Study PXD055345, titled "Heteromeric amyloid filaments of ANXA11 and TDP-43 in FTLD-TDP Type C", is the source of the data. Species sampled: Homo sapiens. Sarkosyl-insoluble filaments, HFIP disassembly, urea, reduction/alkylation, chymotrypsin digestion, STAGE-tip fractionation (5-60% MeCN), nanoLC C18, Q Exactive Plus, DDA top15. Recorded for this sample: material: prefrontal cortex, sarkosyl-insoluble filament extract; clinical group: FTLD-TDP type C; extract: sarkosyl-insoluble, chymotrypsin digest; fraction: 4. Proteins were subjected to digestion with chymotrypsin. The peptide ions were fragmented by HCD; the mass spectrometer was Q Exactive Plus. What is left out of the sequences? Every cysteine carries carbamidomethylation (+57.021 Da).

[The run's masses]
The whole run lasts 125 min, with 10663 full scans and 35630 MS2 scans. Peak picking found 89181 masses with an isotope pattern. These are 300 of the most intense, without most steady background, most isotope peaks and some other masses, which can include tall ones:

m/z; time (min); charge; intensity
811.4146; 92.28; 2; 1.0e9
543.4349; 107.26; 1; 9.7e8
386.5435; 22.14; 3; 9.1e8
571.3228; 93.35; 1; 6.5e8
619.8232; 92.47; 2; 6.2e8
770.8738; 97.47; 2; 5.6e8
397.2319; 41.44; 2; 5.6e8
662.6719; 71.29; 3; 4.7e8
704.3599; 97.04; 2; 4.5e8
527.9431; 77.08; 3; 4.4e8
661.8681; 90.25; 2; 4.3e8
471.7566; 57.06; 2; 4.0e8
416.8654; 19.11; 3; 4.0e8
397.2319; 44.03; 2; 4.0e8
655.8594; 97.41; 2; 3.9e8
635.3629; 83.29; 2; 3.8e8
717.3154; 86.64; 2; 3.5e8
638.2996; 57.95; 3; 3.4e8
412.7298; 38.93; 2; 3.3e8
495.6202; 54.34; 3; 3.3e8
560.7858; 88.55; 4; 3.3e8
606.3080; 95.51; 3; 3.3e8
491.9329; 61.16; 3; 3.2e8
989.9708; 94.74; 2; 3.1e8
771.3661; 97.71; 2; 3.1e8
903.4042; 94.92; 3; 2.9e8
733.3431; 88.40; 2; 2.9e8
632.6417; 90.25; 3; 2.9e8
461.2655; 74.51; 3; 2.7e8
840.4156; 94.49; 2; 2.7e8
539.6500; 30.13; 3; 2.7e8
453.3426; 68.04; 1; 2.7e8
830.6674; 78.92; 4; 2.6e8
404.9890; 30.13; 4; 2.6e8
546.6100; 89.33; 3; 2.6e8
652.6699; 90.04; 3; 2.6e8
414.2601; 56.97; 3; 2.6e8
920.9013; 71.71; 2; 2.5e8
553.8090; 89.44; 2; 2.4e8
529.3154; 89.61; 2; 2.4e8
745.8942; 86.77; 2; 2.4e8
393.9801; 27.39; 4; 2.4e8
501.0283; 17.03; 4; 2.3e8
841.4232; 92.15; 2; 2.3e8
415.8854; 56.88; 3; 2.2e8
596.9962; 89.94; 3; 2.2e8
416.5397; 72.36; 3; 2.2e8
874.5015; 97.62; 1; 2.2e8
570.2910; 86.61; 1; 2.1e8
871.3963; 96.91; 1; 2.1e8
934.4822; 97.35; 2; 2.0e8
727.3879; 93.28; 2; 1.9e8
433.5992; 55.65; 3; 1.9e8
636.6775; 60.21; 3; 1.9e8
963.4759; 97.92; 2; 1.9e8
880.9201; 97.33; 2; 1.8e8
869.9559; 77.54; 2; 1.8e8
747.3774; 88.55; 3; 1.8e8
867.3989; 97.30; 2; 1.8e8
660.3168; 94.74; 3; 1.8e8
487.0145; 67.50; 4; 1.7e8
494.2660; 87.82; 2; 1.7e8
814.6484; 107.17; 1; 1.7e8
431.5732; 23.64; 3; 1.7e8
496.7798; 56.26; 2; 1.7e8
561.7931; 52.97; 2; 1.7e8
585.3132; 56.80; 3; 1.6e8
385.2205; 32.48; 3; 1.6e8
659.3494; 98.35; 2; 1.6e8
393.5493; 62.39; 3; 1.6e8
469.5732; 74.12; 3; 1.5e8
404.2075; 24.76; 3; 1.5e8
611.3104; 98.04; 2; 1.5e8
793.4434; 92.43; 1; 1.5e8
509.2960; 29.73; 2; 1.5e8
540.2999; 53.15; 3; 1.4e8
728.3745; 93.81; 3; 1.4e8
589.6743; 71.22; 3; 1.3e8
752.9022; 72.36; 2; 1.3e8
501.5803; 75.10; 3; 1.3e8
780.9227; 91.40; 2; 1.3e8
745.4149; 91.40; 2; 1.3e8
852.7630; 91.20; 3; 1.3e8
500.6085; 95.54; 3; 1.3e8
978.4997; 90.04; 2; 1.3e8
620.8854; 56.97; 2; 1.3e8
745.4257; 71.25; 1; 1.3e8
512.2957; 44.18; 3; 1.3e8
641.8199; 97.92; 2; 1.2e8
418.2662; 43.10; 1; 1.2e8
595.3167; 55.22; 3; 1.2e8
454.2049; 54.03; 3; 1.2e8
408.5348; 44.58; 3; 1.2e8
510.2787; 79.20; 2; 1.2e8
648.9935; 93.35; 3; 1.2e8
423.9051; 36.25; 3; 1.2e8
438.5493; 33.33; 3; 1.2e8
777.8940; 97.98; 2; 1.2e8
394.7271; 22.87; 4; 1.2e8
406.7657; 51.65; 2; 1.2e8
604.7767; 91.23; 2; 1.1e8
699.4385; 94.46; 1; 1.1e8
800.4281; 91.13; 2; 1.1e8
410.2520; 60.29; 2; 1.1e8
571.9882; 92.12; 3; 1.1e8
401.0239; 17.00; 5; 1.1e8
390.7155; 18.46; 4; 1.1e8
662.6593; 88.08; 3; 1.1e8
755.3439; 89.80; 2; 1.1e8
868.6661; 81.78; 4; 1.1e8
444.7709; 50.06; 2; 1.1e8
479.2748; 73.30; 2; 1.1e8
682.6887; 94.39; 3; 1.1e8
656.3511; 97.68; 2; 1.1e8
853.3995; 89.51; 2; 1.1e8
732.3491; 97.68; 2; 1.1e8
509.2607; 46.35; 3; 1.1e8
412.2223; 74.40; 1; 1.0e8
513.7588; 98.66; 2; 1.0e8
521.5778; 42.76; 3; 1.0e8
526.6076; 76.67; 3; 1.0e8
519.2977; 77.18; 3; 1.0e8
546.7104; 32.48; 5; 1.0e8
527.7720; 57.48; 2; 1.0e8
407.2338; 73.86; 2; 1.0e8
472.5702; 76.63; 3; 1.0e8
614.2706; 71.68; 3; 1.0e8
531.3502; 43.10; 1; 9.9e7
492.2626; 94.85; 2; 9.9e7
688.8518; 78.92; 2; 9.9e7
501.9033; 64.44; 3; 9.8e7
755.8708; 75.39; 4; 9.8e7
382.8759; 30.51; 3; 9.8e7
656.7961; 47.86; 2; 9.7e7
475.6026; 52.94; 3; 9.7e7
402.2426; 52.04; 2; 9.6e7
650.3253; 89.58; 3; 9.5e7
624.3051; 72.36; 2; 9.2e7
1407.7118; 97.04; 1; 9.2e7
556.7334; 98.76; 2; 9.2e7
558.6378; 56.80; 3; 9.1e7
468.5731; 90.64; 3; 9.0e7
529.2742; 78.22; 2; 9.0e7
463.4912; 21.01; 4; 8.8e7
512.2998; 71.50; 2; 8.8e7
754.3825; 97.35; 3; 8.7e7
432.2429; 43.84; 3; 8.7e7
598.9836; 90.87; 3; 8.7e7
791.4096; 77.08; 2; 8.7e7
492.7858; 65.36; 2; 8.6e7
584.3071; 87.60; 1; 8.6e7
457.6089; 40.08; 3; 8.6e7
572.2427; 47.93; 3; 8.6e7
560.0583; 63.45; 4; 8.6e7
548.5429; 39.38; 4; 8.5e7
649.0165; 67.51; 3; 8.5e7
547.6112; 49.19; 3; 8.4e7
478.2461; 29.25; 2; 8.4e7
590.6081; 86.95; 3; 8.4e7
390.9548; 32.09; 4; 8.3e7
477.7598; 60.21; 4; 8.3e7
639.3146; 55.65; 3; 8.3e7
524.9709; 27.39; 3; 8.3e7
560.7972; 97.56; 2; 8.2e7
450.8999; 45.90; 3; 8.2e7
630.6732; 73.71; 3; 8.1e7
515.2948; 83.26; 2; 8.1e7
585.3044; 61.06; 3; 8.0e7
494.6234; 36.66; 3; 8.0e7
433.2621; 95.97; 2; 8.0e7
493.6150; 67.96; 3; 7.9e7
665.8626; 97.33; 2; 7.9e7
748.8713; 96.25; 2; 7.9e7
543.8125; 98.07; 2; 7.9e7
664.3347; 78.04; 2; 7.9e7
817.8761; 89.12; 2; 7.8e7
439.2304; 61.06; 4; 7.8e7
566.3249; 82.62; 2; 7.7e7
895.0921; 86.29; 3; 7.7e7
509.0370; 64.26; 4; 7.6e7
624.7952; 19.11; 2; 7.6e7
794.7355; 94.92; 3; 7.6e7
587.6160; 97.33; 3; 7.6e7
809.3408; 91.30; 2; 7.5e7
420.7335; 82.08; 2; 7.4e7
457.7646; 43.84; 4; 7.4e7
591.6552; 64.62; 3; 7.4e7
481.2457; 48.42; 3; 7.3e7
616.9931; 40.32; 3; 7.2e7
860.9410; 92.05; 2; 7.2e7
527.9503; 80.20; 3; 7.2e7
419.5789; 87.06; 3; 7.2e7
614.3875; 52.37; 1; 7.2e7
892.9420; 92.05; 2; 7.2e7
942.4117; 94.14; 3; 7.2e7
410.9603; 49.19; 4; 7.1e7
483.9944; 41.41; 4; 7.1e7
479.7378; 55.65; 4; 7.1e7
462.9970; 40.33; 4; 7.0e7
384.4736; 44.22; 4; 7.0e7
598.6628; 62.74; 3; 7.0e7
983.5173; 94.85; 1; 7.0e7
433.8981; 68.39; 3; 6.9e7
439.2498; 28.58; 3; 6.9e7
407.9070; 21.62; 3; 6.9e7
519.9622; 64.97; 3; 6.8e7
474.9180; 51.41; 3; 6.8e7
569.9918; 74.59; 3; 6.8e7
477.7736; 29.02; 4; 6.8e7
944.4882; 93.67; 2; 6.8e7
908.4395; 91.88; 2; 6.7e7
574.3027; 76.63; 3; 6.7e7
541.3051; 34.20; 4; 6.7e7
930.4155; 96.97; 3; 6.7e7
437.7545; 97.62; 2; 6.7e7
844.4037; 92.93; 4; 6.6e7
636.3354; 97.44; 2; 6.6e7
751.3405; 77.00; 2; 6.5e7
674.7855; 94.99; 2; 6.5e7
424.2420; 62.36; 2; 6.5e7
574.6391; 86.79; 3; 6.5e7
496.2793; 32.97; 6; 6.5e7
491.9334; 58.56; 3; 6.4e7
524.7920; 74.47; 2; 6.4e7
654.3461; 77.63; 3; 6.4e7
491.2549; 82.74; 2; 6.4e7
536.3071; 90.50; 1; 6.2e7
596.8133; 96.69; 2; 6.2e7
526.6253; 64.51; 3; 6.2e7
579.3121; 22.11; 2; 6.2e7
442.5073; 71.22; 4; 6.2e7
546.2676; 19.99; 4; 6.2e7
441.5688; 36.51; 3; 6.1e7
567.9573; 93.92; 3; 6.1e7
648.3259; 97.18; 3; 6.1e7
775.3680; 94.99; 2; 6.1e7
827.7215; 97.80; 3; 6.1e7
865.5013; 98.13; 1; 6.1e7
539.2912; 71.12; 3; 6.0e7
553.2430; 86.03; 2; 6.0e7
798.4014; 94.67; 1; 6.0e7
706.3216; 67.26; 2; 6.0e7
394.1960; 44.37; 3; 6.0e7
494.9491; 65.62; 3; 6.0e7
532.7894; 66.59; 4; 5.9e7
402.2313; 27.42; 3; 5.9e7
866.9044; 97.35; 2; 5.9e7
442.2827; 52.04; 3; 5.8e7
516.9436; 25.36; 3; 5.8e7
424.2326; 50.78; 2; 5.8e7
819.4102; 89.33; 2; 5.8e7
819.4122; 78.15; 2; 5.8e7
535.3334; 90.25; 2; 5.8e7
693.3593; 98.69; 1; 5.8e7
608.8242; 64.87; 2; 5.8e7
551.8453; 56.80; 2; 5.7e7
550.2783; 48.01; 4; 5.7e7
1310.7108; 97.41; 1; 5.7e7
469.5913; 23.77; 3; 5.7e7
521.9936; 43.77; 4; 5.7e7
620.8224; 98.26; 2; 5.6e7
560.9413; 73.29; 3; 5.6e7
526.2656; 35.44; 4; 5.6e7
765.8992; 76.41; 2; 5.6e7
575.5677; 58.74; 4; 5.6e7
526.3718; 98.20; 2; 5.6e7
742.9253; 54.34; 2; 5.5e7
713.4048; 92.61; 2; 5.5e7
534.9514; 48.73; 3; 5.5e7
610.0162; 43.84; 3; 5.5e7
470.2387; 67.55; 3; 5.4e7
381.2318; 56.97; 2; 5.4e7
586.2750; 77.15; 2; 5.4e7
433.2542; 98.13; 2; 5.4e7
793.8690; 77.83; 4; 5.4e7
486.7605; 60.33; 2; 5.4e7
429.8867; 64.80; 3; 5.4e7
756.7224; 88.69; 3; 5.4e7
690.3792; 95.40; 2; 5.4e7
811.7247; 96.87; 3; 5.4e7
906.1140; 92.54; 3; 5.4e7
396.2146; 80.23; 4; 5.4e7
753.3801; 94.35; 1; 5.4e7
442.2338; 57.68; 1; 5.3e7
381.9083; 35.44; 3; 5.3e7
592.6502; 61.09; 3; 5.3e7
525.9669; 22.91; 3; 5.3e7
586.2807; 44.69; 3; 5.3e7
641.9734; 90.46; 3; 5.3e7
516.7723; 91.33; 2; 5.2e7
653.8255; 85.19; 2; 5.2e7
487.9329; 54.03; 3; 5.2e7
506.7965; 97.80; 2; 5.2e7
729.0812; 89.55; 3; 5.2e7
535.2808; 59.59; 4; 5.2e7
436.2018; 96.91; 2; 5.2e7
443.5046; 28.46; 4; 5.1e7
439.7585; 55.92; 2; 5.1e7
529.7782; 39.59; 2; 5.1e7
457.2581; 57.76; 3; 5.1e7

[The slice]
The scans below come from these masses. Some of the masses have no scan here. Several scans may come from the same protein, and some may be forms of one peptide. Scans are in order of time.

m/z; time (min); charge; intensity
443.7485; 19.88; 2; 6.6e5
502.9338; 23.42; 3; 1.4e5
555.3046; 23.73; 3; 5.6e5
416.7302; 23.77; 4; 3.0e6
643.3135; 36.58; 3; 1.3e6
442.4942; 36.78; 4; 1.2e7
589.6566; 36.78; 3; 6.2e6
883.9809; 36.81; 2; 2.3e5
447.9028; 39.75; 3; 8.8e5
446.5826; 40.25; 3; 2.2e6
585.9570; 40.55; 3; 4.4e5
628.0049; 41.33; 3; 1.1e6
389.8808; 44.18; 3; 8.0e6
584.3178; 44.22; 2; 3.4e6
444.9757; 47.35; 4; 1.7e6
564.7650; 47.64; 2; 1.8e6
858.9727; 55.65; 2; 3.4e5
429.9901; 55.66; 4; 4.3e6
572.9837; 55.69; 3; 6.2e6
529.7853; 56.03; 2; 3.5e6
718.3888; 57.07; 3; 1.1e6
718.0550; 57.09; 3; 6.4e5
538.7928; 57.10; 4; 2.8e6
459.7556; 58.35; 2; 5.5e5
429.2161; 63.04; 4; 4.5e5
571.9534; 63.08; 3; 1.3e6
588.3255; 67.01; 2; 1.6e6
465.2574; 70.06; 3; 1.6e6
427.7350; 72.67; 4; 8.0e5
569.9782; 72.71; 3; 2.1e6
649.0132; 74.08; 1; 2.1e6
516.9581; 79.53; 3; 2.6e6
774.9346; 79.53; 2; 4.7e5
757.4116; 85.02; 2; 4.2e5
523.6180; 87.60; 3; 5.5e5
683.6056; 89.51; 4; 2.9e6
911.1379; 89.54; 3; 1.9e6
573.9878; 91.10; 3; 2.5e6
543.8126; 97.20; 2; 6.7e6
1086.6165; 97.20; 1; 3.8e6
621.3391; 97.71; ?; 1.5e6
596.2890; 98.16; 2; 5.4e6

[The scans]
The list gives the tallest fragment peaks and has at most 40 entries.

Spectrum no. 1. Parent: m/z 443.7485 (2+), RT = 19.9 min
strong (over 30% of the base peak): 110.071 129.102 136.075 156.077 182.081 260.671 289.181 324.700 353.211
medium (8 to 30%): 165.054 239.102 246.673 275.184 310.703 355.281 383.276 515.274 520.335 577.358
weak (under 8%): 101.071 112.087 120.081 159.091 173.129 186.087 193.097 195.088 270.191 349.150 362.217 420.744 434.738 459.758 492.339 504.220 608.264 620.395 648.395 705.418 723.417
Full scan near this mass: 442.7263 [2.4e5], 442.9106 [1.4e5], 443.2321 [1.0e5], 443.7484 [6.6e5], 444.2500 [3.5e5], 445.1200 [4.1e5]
Candidate: RIIHGAGY (near certain)
Matched peaks: b5++ at 289.181, Imm-H at 110.071, b4++ at 260.671, Imm-Y at 136.075, b6++ at 324.700, b7++ at 353.211, y1 at 182.081, y2 at 239.102, b3 at 383.276, b4 at 520.335, a3 at 355.281, b5 at 577.358, a4 at 492.339, parent-H2O++ at 434.738, b7 at 705.418, y5 at 504.220, y4-H2O at 349.150, internal HG at 195.088, b6 at 648.395, a6 at 620.395, internal GAG at 186.087, Imm-R-NH3 at 112.087, b2 at 270.191

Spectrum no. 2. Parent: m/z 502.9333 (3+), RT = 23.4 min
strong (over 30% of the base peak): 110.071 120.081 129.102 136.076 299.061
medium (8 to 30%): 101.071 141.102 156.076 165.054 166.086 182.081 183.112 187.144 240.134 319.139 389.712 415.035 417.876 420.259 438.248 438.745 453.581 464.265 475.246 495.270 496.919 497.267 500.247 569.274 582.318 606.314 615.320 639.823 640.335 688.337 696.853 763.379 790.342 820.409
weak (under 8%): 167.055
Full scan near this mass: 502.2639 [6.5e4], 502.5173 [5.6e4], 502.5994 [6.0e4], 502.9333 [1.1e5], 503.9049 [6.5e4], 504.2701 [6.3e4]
Candidate: LNDSKKGPPHLHY picked at isotope +1 (near certain)
Matched peaks: Imm-H at 110.071, Imm-Y at 136.076, y2 at 319.139, y1 at 182.081, y12++ at 696.853, y10++ at 582.318, y7 at 820.409, y11++ at 639.823, y12-NH3++ at 688.337, y6 at 763.379, parent-NH3+++ at 496.919, y4 at 569.274

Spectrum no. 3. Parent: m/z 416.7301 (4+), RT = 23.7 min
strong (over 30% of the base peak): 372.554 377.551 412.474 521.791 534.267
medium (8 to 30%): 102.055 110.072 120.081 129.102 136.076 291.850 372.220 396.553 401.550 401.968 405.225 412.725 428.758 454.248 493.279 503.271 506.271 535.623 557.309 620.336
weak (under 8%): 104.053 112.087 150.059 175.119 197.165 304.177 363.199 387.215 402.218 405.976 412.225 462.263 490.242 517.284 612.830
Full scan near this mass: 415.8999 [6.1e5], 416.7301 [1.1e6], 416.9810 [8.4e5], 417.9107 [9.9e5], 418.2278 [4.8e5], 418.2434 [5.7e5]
Candidate: RFTEAGERVRVSTR (near certain)
Matched peaks: y10+++ at 377.551, y9-NH3++ at 521.791, parent-NH3++++ at 412.474, b4 at 534.267, y10-NH3++ at 557.309, parent-NH3++++ M+1 at 412.725, y13+++ at 503.271, b3 at 405.225, a4 at 506.271, Imm-E at 102.055, y12+++ at 454.248, y7-NH3++ at 428.758, y8-NH3++ at 493.279, y7+++ at 291.850, b10+++ at 401.550, Imm-F at 120.081, b2 at 304.177, b3-H2O at 387.215, parent-H2O++++ at 412.225, y1 at 175.119, y3 at 363.199, y4 at 462.263, Imm-R-NH3 at 112.087

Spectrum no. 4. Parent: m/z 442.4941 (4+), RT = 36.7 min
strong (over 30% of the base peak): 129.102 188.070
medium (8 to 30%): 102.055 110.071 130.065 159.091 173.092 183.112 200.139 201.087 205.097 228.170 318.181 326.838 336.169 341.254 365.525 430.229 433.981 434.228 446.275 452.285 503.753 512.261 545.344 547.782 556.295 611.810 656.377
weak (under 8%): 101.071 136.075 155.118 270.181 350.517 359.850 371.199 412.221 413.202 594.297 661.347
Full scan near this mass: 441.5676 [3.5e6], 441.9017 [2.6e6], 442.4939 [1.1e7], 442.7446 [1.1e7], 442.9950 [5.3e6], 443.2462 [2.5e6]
Candidate: KAETAAKHGEAQVKIW (near certain)
Matched peaks: y1 at 205.097, y2 at 318.181, y4 at 545.344, y3 at 446.275, Imm-W at 159.091, b12++ at 611.810, b11++ at 547.782, y5-NH3 at 656.377, b11+++ at 365.525, b10++ at 512.261, internal VKI at 341.254, b2-NH3 at 183.112, b2 at 200.139, Imm-H at 110.071, Imm-E at 102.055, b10-NH3++ at 503.753, b4 at 430.229, Imm-Q at 101.071, b13++ at 661.347, b4-H2O at 412.221, b4-NH3 at 413.202

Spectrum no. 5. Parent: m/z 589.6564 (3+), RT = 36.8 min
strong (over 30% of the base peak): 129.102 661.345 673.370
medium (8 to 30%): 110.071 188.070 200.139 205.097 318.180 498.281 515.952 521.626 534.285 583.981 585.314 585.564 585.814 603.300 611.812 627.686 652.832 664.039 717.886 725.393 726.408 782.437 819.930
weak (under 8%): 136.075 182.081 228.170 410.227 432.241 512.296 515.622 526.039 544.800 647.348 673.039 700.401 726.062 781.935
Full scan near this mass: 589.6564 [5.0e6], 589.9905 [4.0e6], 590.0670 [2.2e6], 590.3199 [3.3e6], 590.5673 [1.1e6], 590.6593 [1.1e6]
The same neutral mass as scan 4, at another charge and at about the same time. The peaks in common include scan 4's b2, b12++, b13++, y1 and y2.
Candidate: KAETAAKHGEAQVKIW (very likely)
Matched peaks: b13++ at 661.345, y1 at 205.097, b12++ at 611.812, y2 at 318.180, b14++ at 725.393, Imm-H at 110.071, parent-NH3+++ at 583.981, b13-NH3++ at 652.832, y15++ at 819.930, b2 at 200.139, b12-NH3++ at 603.300, b15++ M+1 at 782.437, y9++ at 534.285, b15++ at 781.935, b8-H2O++ at 410.227, b7 at 700.401

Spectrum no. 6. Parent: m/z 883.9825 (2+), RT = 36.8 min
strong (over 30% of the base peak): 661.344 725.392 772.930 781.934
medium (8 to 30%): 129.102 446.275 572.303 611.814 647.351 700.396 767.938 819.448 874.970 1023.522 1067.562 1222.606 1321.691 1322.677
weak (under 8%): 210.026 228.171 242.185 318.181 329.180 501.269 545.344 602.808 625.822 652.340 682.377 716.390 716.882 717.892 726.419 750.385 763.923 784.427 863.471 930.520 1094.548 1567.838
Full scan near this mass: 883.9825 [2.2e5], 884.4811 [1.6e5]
The same neutral mass as scan 5, at another charge and at about the same time. Shared peaks include that scan's b7, b12++, b13++, b14++, b15++ and y2.
Candidate: KAETAAKHGEAQVKIW (near certain)
Matched peaks: b15++ at 781.934, b14++ at 725.392, b15-H2O++ at 772.930, b13++ at 661.344, y3 at 446.275, b13 at 1321.691, b12++ at 611.814, b7 at 700.396, parent-H2O++ at 874.970, y9 at 1067.562, b12 at 1222.606, b6 at 572.303, b8-H2O at 819.448, b10 at 1023.522, b14-NH3++ at 716.882, b11 at 1094.548, y2 at 318.181, b14-H2O++ at 716.390, b7-H2O at 682.377, b5 at 501.269, y4 at 545.344, b12-H2O++ at 602.808, b3 at 329.180, internal VK at 228.171, y8 at 930.520, y14 at 1567.838, internal KI at 242.185, b13-H2O++ at 652.340, y14++ at 784.427

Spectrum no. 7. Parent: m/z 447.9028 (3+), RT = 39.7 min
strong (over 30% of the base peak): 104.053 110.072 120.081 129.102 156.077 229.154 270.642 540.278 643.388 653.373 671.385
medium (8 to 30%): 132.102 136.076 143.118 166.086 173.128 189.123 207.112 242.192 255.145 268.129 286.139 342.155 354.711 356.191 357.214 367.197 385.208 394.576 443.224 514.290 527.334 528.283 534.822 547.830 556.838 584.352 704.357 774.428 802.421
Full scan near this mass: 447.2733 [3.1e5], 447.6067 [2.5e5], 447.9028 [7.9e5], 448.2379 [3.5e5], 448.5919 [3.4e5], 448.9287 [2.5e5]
Candidate: VRGTLGSMPSTVH (near certain)
Matched peaks: y5 at 540.278, y1 at 156.077, b7 at 671.385, Imm-M at 104.053, Imm-H at 110.072, y5++ at 270.642, b7-H2O at 653.373, b2-NH3++ at 120.081, a7 at 643.388, a8 at 774.428, y4 at 443.224, b6 at 584.352, y2 at 255.145, internal PST-H2O at 268.129, internal PSTV at 385.208, internal PST at 286.139, b8 at 802.421, y3 at 356.191, b5 at 527.334

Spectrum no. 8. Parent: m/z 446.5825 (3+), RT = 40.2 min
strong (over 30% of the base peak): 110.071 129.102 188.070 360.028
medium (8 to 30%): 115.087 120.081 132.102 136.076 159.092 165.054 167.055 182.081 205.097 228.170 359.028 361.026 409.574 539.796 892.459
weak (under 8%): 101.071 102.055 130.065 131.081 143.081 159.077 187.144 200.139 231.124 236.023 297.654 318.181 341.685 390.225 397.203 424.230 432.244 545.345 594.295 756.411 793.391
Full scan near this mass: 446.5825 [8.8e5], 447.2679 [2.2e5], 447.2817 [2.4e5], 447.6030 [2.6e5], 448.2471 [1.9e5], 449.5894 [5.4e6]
Compared with scan 4, the neutral mass is about 429.22 Da lighter. Recurring here: scan 4's y1, y2 and y4. Moved by the same mass, divided by the ion's charge: that scan's b10++ to 297.654 (b6++ here), b12++ to 397.203 (b8++ here).
Candidate: AAKHGEAQVKIW (near certain)
Matched peaks: Imm-H at 110.071, y1 at 205.097, Imm-W at 159.092, a2 at 115.087, b9 at 892.459, b4-H2O at 390.225, b2 at 143.081, b6++ at 297.654, b6 at 594.295, y4 at 545.345, b8 at 793.391, y2 at 318.181, Imm-Q at 101.071, b8++ at 397.203, Imm-E at 102.055

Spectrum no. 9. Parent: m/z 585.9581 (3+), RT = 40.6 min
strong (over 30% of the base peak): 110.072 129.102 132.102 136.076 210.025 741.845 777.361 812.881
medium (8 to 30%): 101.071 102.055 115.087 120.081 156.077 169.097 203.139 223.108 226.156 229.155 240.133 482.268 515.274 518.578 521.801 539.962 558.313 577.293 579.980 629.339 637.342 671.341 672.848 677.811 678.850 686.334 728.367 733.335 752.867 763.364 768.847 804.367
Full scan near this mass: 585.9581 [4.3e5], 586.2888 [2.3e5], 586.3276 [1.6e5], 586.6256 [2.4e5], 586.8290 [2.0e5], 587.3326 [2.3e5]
Candidate: unassigned

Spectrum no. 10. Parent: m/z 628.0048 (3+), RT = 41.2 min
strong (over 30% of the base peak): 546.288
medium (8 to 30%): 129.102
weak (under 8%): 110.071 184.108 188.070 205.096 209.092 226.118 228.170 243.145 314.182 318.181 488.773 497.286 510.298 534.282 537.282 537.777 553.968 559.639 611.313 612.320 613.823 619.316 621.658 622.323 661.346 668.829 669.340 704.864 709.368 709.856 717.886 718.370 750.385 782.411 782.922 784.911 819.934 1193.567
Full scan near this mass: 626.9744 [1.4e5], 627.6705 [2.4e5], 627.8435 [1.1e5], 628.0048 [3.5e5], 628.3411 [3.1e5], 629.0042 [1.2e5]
Candidate: NKAETAAKHGEAQVKIW picked at isotope +1 (very likely)
Matched peaks: b14++ at 718.370, b2-NH3 at 226.118, Imm-H at 110.071, b2 at 243.145, y15++ at 819.934, y1 at 205.096, y2 at 318.181, b3 at 314.182, b13++ at 668.829, b14-H2O++ at 709.368, b14-NH3++ at 709.856, y9++ at 534.282, b15++ at 782.411, parent-H2O+++ at 621.658

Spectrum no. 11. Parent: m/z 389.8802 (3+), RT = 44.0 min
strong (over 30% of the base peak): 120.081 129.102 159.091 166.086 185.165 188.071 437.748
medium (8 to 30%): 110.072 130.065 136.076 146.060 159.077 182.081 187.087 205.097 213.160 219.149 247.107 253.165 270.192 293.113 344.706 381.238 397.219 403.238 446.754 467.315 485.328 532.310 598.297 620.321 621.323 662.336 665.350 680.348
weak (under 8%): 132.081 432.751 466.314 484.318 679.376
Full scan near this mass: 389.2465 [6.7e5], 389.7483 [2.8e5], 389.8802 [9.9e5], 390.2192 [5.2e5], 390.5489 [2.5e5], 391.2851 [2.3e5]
Candidate: VLIRHGESAW (very likely)
Matched peaks: Imm-W at 159.091, b8-H2O++ at 437.748, a2 at 185.165, b8++ at 446.754, b7++ at 403.238, y1 at 205.097, Imm-H at 110.072, b2 at 213.160, y1-H2O at 187.087

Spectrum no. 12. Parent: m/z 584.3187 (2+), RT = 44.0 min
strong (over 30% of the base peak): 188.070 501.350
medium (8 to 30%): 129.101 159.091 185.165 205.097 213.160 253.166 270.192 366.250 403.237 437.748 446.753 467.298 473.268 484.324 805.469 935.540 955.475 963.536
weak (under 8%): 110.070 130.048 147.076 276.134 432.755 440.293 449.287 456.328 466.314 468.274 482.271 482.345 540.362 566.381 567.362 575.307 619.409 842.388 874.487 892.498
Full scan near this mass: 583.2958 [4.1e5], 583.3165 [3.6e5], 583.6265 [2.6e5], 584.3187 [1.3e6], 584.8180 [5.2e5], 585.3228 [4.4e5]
Same neutral mass as scan 11, in a different charge state and at about the same time. The peaks in common include that scan's b2, b7++, b8++ and y1.
Candidate: VLIRHGESAW (near certain)
Matched peaks: y1 at 205.097, b8++ at 446.753, b8-H2O++ at 437.748, b9 at 963.536, a2 at 185.165, a9 at 935.540, y8 at 955.475, b7++ at 403.237, Imm-W at 159.091, b9-H2O++ at 473.268, b2 at 213.160, internal IR at 270.192, b7 at 805.469, y2 at 276.134, Imm-H at 110.070, b4 at 482.345, b9++ at 482.271, y7 at 842.388, parent-H2O++ at 575.307, b8-H2O at 874.487, b8 at 892.498, b5 at 619.409

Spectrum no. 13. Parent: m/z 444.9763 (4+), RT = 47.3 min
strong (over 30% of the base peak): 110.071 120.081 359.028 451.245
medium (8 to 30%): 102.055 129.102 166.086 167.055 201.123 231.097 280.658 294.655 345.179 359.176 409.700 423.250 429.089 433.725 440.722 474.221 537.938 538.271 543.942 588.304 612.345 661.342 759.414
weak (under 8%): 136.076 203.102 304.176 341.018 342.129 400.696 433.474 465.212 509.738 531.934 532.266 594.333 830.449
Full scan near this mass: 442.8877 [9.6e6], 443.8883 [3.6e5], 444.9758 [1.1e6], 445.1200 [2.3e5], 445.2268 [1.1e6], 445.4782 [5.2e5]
Candidate: RFFHETEAPRPKDF (near certain)
Matched peaks: Imm-F at 120.081, Imm-H at 110.071, b3 at 451.245, y1 at 166.086, b4++ at 294.655, b5++ at 359.176, b4 at 588.304, a3 at 423.250, b13+++ M+1 at 538.271, Imm-E at 102.055, b13+++ at 537.938, y6 at 759.414, b6++ at 409.700, internal ET at 231.097, b7++ at 474.221, parent-NH3++++ at 440.722, y7 at 830.449, b6-H2O++ at 400.696, internal ET-CO at 203.102, internal PRPKD at 594.333, b7-H2O++ at 465.212, b8++ at 509.738, b2 at 304.176

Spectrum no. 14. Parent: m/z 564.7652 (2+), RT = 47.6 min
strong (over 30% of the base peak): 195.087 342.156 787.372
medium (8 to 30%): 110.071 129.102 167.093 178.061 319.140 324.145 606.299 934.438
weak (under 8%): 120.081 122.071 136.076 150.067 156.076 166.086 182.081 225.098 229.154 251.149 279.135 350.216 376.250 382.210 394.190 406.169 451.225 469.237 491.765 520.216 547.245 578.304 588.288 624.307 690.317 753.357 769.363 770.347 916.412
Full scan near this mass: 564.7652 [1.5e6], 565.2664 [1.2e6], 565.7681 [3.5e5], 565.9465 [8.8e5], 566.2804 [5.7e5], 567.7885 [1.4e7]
Candidate: GHFPGINSHY (near certain)
Matched peaks: b2 at 195.087, y7 at 787.372, b3 at 342.156, Imm-H at 110.071, a2 at 167.093, b3-H2O at 324.145, y8 at 934.438, internal PGINSH at 606.299, y2 at 319.140, Imm-Y at 136.076, y4 at 520.216, y6 at 690.317, y3 at 406.169, Imm-F at 120.081, y7-H2O at 769.363, y7-NH3 at 770.347, internal PGIN at 382.210, internal SH at 225.098, internal PGINS at 469.237, y1 at 182.081, y7++ at 394.190

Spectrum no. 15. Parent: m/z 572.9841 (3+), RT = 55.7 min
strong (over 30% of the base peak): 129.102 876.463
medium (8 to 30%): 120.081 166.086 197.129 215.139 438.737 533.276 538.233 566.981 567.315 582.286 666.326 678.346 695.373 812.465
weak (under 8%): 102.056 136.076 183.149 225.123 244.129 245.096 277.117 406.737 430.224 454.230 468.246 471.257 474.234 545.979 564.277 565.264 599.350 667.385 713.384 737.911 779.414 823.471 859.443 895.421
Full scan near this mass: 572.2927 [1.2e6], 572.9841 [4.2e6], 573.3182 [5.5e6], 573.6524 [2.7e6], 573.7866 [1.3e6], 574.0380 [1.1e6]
Candidate: ELDKNLKPIKPM[Oxidation]QF (near certain)
Matched peaks: y7 at 876.463, y4 at 538.233, a2 at 215.139, b6-H2O at 695.373, y7++ at 438.737, y7-CH4SO at 812.465, Imm-F at 120.081, b5-H2O at 582.286, parent-NH3+++ at 567.315, y5 at 666.326, parent-H2O+++ at 566.981, y1 at 166.086, b4-H2O at 468.246, y4-CH4SO at 474.234, y12++ at 737.911, y7-CH4SO++ at 406.737, internal DK at 244.129, internal LDKN at 471.257, internal PM[Oxidation] at 245.096, b6 at 713.384, b2-H2O at 225.123, a1 at 102.056, y7-NH3++ at 430.224, y6 at 779.414, y7-NH3 at 859.443, b7-H2O at 823.471, y2-NH3 at 277.117

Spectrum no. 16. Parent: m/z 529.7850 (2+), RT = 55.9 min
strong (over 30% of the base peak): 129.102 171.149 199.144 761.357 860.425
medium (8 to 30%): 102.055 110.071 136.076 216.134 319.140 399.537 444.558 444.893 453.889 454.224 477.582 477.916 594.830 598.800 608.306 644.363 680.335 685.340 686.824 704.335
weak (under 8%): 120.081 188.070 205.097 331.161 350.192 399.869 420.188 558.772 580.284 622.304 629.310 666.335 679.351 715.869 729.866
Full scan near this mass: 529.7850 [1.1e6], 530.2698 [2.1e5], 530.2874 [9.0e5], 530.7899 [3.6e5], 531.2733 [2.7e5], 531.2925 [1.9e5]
Candidate: VVVGGLNTHY (near certain)
Matched peaks: a2 at 171.149, b2 at 199.144, y8 at 860.425, y7 at 761.357, y2 at 319.140, Imm-H at 110.071, Imm-Y at 136.076, y6 at 704.335, y3 at 420.188

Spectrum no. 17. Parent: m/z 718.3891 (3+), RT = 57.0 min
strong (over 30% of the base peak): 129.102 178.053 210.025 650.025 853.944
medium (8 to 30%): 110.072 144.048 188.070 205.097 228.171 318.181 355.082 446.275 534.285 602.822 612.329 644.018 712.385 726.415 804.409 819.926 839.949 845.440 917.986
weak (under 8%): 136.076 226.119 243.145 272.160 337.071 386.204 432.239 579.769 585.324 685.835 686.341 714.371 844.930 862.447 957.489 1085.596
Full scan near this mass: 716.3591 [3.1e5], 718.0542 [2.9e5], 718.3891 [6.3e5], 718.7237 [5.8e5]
Candidate: TGLNKAETAAKHGEAQVKIW picked at isotope +1 (near certain)
Matched peaks: b17++ at 853.944, y1 at 205.097, y2 at 318.181, b16++ at 804.409, b18++ at 917.986, parent-NH3+++ at 712.385, b17-NH3++ at 845.440, b12-H2O++ at 602.822, y9++ at 534.285, Imm-H at 110.072, y3 at 446.275, y15++ at 819.926, b11 at 1085.596, b4 at 386.204, b10 at 957.489, b17-H2O++ at 844.930, b3 at 272.160, b7 at 714.371

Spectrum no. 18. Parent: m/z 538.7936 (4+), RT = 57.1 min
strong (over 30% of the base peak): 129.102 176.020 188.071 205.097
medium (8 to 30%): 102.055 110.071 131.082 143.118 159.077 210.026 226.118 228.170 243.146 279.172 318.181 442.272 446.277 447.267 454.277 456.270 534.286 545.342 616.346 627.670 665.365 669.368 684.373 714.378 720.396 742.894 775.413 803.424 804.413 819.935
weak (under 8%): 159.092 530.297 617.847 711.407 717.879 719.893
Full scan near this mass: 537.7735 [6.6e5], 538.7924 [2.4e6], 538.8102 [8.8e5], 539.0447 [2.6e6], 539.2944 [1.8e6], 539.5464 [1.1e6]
Relative to scan 6, the neutral mass is about 385.19 Da heavier. Shared peaks include that scan's y2, y3 and y4. Shifted by that mass, divided by the ion's charge: scan 6's b3 to 714.378 (b7 here), b12++ to 804.413 (b16++ here).
Candidate: TGLNKAETAAKHGEAQVKIW (near certain)
Matched peaks: y1 at 205.097, b2 at 159.077, y2 at 318.181, a2 at 131.082, y19+++ at 684.373, y9++ at 534.286, y12++ at 669.368, y17+++ at 627.670, y3 at 446.277, b16++ at 804.413, y18+++ at 665.365, y13++ M+1 at 720.396, y14-H2O++ at 775.413, Imm-E at 102.055, y15++ at 819.935, y4 at 545.342, internal VK at 228.170, Imm-H at 110.071, internal NK at 243.146, b7 at 714.378, y13++ at 719.893, Imm-W at 159.092

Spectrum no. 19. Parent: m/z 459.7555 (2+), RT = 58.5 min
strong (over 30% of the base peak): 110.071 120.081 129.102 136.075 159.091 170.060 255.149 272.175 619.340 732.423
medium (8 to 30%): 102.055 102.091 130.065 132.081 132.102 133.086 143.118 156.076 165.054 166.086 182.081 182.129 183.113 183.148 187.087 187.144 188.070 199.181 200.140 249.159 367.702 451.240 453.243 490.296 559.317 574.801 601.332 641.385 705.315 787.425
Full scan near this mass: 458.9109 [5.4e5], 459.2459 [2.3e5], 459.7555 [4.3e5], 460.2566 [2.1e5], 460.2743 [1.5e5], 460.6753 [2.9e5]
Candidate: WIERTTL (very likely)
Matched peaks: y5 at 619.340, y6 at 732.423, Imm-W at 159.091, a2 at 272.175, y1 at 132.102, y5-H2O at 601.332, parent-NH3++ at 451.240, Imm-E at 102.055, y4 at 490.296

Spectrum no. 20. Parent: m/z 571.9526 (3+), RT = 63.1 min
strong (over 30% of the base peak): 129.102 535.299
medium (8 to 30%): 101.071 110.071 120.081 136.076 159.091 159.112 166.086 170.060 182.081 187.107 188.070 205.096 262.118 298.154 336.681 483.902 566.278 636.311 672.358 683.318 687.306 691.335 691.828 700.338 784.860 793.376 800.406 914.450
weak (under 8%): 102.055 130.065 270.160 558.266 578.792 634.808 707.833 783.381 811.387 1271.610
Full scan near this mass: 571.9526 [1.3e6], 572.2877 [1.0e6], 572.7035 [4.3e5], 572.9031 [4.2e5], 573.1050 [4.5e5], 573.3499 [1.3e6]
Candidate: KWQDELNQHNRVF (near certain)
Matched peaks: y4 at 535.299, Imm-W at 159.091, y5 at 672.358, parent-NH3+++ at 566.278, y11-NH3++ at 691.828, Imm-H at 110.071, y12++ at 793.376, y11-H2O++ at 691.335, y12-NH3++ at 784.860, Imm-Q at 101.071, y11++ at 700.338, Imm-F at 120.081, y10++ at 636.311, b2-NH3 at 298.154, y5++ at 336.681, b5 at 687.306, y1 at 166.086, b4 at 558.266, Imm-E at 102.055, y9++ at 578.792, y10 at 1271.610

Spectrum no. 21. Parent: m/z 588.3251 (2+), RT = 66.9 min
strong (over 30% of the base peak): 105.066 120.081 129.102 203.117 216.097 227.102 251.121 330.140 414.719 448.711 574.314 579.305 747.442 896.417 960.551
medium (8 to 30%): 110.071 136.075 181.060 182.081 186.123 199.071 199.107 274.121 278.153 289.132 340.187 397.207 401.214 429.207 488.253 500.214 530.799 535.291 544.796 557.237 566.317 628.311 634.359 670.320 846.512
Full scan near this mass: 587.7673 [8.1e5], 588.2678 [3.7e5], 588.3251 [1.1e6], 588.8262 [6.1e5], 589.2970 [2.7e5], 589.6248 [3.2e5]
Candidate: SQNVIVGTVKM (near certain)
Matched peaks: b2 at 216.097, y7 at 747.442, y9 at 960.551, b3 at 330.140, y6 at 634.359, y2 at 278.153, y5 at 535.291, b4 at 429.207, y8 at 846.512, b2-NH3 at 199.071, a4 at 401.214

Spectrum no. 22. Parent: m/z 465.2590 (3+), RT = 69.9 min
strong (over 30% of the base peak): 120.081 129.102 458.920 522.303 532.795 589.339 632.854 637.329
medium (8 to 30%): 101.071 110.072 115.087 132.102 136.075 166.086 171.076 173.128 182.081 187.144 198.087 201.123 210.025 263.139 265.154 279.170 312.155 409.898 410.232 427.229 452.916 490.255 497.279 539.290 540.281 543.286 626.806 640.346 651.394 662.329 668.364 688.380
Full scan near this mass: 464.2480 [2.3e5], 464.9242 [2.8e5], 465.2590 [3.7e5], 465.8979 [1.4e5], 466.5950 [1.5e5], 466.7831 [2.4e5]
Candidate: QSIARTVDSRLF picked at isotope +1 (near certain)
Matched peaks: parent-H2O+++ at 458.920, y9++ at 532.795, y4 at 522.303, Imm-F at 120.081, y5 at 637.329, y10++ at 589.339, y11++ at 632.854, internal SI at 201.123, internal SI-CO at 173.128, y1 at 166.086, b8-H2O++ at 427.229, y8++ at 497.279, b6-NH3 at 640.346, a1 at 101.071, b2-H2O at 198.087, y2 at 279.170, b5-NH3 at 539.290, b3-NH3 at 312.155

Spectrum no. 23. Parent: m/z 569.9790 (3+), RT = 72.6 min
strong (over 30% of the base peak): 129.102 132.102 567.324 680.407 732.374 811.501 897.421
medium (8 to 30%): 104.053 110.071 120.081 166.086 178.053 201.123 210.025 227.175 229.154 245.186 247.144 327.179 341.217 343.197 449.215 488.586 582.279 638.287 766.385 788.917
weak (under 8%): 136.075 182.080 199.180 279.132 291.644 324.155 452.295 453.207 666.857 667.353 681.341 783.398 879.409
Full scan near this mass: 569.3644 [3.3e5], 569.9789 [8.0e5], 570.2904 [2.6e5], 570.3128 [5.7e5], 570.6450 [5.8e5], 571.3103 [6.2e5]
Candidate: MKNAHVTDPRVVDLL (very likely)
Matched peaks: internal PRVVD at 567.324, y1 at 132.102, b8 at 897.421, b13++ at 732.374, y7 at 811.501, internal PRVVDL at 680.407, b14++ at 788.917, Imm-M at 104.053, b5 at 582.279, Imm-H at 110.071, b8++ at 449.215, internal VT at 201.123, y2-H2O at 227.175, y2 at 245.186, internal HVTD at 453.207, b5++ at 291.644, internal PRVV at 452.295, b8-H2O at 879.409

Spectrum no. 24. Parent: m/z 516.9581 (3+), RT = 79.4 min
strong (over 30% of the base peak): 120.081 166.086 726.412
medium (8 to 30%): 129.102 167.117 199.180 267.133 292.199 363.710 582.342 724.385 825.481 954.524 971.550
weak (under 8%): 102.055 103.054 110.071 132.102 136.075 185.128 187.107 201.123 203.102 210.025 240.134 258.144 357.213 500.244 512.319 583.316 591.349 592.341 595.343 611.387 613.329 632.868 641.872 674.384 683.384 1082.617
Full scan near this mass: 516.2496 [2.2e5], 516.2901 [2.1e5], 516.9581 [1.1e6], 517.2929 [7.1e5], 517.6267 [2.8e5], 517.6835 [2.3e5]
Candidate: LIREVDVEKVTTF (near certain)
Matched peaks: Imm-F at 120.081, y1 at 166.086, b6 at 726.412, b8 at 954.524, a2 at 199.180, b7 at 825.481, b10-H2O++ at 582.342, y6 at 724.385, y2 at 267.133, b6++ at 363.710, b5 at 611.387, internal VEK at 357.213, b4 at 512.319, internal REVD at 500.244, internal EK-H2O at 240.134, y5 at 595.343, b11++ at 641.872, b9 at 1082.617, internal VT at 201.123, b10++ at 591.349, Imm-E at 102.055, b11-H2O++ at 632.868, internal EK at 258.144, b12-H2O++ at 683.384, internal TT at 203.102

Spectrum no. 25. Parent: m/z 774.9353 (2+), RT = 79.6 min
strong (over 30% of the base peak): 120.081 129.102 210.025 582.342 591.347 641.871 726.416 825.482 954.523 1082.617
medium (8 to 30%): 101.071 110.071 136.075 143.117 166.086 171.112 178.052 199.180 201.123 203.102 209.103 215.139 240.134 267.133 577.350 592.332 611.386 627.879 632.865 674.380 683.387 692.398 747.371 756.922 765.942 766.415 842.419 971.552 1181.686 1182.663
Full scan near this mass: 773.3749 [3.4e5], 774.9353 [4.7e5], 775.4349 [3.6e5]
Same neutral mass as scan 24, in a different charge state and at about the same time. Recurring here: scan 24's b6, b7, b8, b9, b10++, b11++, y1 and y2.
Candidate: LIREVDVEKVTTF (near certain)
Matched peaks: b8 at 954.523, b10++ at 591.347, b9 at 1082.617, b10-H2O++ at 582.342, b6 at 726.416, b7 at 825.482, b11++ at 641.871, Imm-F at 120.081, internal TT at 203.102, y1 at 166.086, y2 at 267.133, b10 at 1181.686, b12-H2O++ at 683.387, b12++ at 692.398, internal VT at 201.123, b11-H2O++ at 632.865, parent-NH3++ at 766.415, b5 at 611.386, a2 at 199.180

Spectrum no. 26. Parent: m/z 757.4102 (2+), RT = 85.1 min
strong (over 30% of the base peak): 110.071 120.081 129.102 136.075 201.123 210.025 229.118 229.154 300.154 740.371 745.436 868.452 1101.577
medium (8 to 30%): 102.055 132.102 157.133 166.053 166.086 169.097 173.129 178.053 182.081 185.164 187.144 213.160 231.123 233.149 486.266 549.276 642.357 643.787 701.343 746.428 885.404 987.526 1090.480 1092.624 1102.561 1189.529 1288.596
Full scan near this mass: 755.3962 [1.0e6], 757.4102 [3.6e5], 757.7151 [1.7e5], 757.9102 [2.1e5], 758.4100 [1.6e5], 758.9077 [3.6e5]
Candidate: DIAINNQPAGRVVF (very likely)
Matched peaks: y7 at 745.436, b3 at 300.154, b2 at 229.118, a2 at 201.123, y10 at 1101.577, Imm-F at 120.081, y9 at 987.526, y1 at 166.086

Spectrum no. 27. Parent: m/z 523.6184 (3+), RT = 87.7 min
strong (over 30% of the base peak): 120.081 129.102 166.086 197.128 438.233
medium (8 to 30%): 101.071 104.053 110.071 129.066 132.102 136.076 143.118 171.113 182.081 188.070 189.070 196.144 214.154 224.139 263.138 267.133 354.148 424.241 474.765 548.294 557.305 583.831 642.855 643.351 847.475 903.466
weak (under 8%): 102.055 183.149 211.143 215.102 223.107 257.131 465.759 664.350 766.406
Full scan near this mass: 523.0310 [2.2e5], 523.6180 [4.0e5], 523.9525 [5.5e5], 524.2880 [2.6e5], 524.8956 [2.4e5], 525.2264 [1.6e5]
Candidate: QIVDPLHRTIETF (near certain)
Matched peaks: Imm-F at 120.081, y1 at 166.086, b4-H2O at 438.233, y9++ at 557.305, b11-NH3++ at 643.351, y2 at 267.133, a2 at 214.154, b11-H2O++ at 642.855, Imm-H at 110.071, y7 at 903.466, b2-H2O at 224.139, a1 at 101.071, y9-H2O++ at 548.294, internal VD at 215.102, internal PL-CO at 183.149, Imm-E at 102.055, internal PL at 211.143, y11++ at 664.350, y6 at 766.406

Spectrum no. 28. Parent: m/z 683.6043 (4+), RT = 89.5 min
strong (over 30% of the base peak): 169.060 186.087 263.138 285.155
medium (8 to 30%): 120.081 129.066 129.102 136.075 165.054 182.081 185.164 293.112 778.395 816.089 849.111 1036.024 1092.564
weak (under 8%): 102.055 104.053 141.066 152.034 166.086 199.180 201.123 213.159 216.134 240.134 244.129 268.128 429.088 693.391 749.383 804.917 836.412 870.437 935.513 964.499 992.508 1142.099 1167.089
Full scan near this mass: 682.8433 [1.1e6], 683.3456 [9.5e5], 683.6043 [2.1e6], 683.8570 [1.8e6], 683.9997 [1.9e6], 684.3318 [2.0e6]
Candidate: GQVISGQEVVREIENQKTDAASKPF picked at isotope +1 (likely); else GQVISGQEVVREIEN[Deamidated]QKTDAASKPF (long shot)
Deamidation and a 13C precursor both add about 1 Da.
Matched peaks (best match): b2 at 186.087, y2 at 263.138, b3 at 285.155, b2-NH3 at 169.060, y21+++ at 778.395, y22+++ at 816.089, internal VI-CO at 185.164, y10 at 1092.564, y23+++ at 849.111, Imm-F at 120.081, y8 at 836.412, y20+++ at 749.383, internal SK at 216.134, y21++ at 1167.089, y1 at 166.086, internal VI at 213.159, internal IS at 201.123, Imm-E at 102.055, b3-NH3 at 268.128, y9 at 964.499

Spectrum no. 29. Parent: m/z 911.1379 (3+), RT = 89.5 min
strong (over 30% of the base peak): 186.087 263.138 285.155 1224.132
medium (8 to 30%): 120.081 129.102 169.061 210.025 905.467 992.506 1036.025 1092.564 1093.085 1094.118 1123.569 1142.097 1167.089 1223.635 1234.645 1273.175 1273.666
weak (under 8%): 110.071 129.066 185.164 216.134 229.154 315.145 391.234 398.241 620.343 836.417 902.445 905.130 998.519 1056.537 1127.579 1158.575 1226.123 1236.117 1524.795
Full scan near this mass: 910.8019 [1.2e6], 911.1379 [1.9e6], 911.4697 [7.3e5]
Candidate: GQVISGQEVVREIENQKTDAASKPF picked at isotope +1 (very likely)
Matched peaks: y2 at 263.138, b2 at 186.087, b3 at 285.155, y22++ M+1 at 1224.132, y21++ at 1167.089, b23++ at 1234.645, y22++ at 1223.635, b2-NH3 at 169.061, y23++ M+1 at 1273.666, y10 at 1092.564, y20++ at 1123.569, y23++ at 1273.175, Imm-F at 120.081, parent-NH3+++ M+1 at 905.467, b23-NH3++ at 1226.123, internal SK at 216.134, y21-NH3++ at 1158.575, y8 at 836.417, y6 at 620.343, b18++ at 998.519, y3 at 391.234, b4 at 398.241, parent-NH3+++ at 905.130, b14 at 1524.795

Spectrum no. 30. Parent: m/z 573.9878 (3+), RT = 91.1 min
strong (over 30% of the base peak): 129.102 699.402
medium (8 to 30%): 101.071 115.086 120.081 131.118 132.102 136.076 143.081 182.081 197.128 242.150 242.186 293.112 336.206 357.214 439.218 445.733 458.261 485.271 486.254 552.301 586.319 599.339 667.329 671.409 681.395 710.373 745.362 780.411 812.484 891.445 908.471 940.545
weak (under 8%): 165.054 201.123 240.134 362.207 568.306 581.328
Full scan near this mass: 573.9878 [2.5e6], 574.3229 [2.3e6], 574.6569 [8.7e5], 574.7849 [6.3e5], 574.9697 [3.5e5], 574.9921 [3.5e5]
Candidate: AAVKDTILQLN[Deamidated]LKEY (near certain)
Matched peaks: b7 at 699.402, y6 at 780.411, b6 at 586.319, y5 at 667.329, y3 at 439.218, b3 at 242.150, y4 at 552.301, Imm-Q at 101.071, b8 at 812.484, b7-H2O at 681.395, internal LK at 242.186, internal N[Deamidated]LKE at 486.254, y1 at 182.081, y7-NH3 at 891.445, Imm-Y at 136.076, b5 at 485.271, y7-H2O++ at 445.733, internal KDTI at 458.261, y2-H2O at 293.112, b2 at 143.081, b9 at 940.545, a2 at 115.086, internal N[Deamidated]LK at 357.214, y7 at 908.471, a7 at 671.409

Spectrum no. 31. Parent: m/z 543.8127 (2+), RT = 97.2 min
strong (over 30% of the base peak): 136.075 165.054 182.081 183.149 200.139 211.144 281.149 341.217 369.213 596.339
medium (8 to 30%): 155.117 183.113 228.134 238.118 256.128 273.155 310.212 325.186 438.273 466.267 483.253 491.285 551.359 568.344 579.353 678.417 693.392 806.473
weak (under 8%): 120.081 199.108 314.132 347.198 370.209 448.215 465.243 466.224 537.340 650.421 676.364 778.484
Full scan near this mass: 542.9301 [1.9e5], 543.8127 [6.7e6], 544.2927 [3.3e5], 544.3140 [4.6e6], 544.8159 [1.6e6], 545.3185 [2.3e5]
Candidate: NLPTGIPIVY (near certain)
Matched peaks: a2 at 200.139, y1 at 182.081, internal LPTG at 369.213, y2 at 281.149, b6 at 596.339, internal LP at 211.144, Imm-Y at 136.075, internal LP-CO at 183.149, internal PTGIPI at 579.353, internal PIV at 310.212, b2 at 228.134, y4 at 491.285, internal PTG at 256.128, a6 at 568.344, b3 at 325.186, b8 at 806.473, b5 at 483.253, b7 at 693.392, internal PTG-H2O at 238.118, internal PTGIP at 466.267, internal PT at 199.108, b5-NH3 at 466.224, a8 at 778.484, b5-H2O at 465.243, b7-NH3 at 676.364

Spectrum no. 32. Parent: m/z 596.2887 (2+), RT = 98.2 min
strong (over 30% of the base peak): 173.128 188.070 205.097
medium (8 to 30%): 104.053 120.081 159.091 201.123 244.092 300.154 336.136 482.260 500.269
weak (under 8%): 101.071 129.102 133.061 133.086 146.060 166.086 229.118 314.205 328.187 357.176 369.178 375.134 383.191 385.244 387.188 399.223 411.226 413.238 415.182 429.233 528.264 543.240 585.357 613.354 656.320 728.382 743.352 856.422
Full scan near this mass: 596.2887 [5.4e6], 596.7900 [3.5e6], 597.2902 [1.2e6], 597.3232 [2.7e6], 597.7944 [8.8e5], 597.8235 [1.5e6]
Candidate: TVLDAIDQMW (near certain)
Matched peaks: y1 at 205.097, a2 at 173.128, b2 at 201.123, internal DQ at 244.092, Imm-M at 104.053, y2 at 336.136, Imm-W at 159.091, b5-H2O at 482.260, b5 at 500.269, internal LDA at 300.154, b6 at 613.354, internal DQM at 375.134, b4 at 429.233, b7 at 728.382, internal IDQ at 357.176, Imm-Q at 101.071, internal LD at 229.118, b4-H2O at 411.226, internal DAID at 415.182, internal VLD at 328.187, b3 at 314.205, internal LDAI at 413.238, a6 at 585.357, internal VLDA at 399.223

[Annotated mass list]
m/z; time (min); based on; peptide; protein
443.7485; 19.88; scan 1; RIIHGAGY; GNA11 (or a close relative)
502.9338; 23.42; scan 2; LNDSKKGPPHLHY picked at isotope +1; DOCK3
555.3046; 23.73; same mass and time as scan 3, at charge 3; RFTEAGERVRVSTR; MRPL24
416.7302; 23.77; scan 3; RFTEAGERVRVSTR; MRPL24
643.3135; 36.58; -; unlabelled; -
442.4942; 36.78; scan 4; KAETAAKHGEAQVKIW; PGAM1 (or a close relative)
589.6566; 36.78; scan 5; KAETAAKHGEAQVKIW; PGAM1 (or a close relative)
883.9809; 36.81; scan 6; KAETAAKHGEAQVKIW; PGAM1 (or a close relative)
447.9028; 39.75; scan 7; VRGTLGSMPSTVH; DOCK3
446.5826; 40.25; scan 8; AAKHGEAQVKIW; PGAM1 (or a close relative)
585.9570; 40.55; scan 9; unlabelled; -
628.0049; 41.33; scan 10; NKAETAAKHGEAQVKIW picked at isotope +1; PGAM1 (or a close relative)
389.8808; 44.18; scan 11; VLIRHGESAW; PGAM1
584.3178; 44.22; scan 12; VLIRHGESAW; PGAM1
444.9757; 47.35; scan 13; RFFHETEAPRPKDF; NDUFA6
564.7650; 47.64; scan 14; GHFPGINSHY; PNPLA8
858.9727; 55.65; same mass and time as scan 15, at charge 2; ELDKNLKPIKPM[Oxidation]QF; PGAM1 (or a close relative)
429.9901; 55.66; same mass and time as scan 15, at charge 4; ELDKNLKPIKPM[Oxidation]QF; PGAM1 (or a close relative)
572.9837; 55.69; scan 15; ELDKNLKPIKPM[Oxidation]QF; PGAM1 (or a close relative)
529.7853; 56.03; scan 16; VVVGGLNTHY; MRPL24
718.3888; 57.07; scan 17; TGLNKAETAAKHGEAQVKIW picked at isotope +1; PGAM1 (or a close relative)
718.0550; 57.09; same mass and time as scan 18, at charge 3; TGLNKAETAAKHGEAQVKIW; PGAM1 (or a close relative)
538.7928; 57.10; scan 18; TGLNKAETAAKHGEAQVKIW; PGAM1 (or a close relative)
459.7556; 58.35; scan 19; WIERTTL; DOCK3
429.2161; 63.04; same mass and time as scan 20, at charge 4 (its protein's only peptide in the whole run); KWQDELNQHNRVF; ENGASE (rests on one peptide)
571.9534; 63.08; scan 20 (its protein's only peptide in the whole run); KWQDELNQHNRVF; ENGASE (rests on one peptide)
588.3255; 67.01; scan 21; SQNVIVGTVKM; PNPLA8
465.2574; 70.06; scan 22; QSIARTVDSRLF picked at isotope +1; DOCK3
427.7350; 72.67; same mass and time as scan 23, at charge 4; MKNAHVTDPRVVDLL; NDUFA6
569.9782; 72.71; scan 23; MKNAHVTDPRVVDLL; NDUFA6
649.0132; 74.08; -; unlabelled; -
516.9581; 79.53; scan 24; LIREVDVEKVTTF; GNA11
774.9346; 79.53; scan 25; LIREVDVEKVTTF; GNA11
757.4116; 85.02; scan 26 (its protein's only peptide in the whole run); DIAINNQPAGRVVF; PPIG (rests on one peptide)
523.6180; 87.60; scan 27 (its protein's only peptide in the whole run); QIVDPLHRTIETF; GABBR1 (rests on one peptide)
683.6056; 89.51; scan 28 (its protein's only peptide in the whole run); GQVISGQEVVREIENQKTDAASKPF picked at isotope +1 (uncertain); PPIG (rests on one peptide)
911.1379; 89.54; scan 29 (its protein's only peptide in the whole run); GQVISGQEVVREIENQKTDAASKPF picked at isotope +1; PPIG (rests on one peptide)
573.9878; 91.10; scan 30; AAVKDTILQLN[Deamidated]LKEY; GNA11 (or a close relative)
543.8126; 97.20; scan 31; NLPTGIPIVY; PGAM1 (or a close relative)
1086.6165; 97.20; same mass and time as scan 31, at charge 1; NLPTGIPIVY; PGAM1 (or a close relative)
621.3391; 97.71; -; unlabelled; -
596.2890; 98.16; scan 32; TVLDAIDQMW; PGAM1 (or a close relative)

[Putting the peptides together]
- Scans 1, 24, 25 and 30: 3 peptides of Guanine nucleotide-binding protein subunit alpha-11 (GNA11, P29992). These scans cover residues 60-67, 112-124 and 342-356 of its 359 residues. 2 of the peptides could also come from a close relative.
- Scans 2, 7, 19 and 22: 4 peptides of Dedicator of cytokinesis protein 3 (DOCK3, Q8IZD9). These scans cover residues 301-313, 812-824, 835-846 and 1475-1481 of its 2030 residues.
- Scans 3 and 16: 2 peptides of Large ribosomal subunit protein uL24m (MRPL24, Q96A35). These scans cover residues 86-95 and 136-149 of its 216 residues.
- Scans 4, 5, 6, 8, 10, 11, 12, 15, 17, 18, 31 and 32: 8 peptides of Phosphoglycerate mutase 1 (PGAM1, P18669). These scans cover residues 7-16, 69-78, 96-115 and 209-232 of its 254 residues. 7 of the peptides could also come from a close relative.
- Scans 13 and 23: 2 peptides of NADH dehydrogenase [ubiquinone] 1 alpha subcomplex subunit 6 (NDUFA6, P56556). These scans cover residues 68-82 and 105-118 of its 128 residues.
- Scans 14 and 21: 2 peptides of Calcium-independent phospholipase A2-gamma (PNPLA8, Q9NP80). These scans cover residues 515-525 and 584-593 of its 782 residues.
- Scans 26, 28 and 29: 2 peptides of Peptidyl-prolyl cis-trans isomerase G (PPIG, Q13427). These scans cover residues 13-26 and 142-166 of its 754 residues.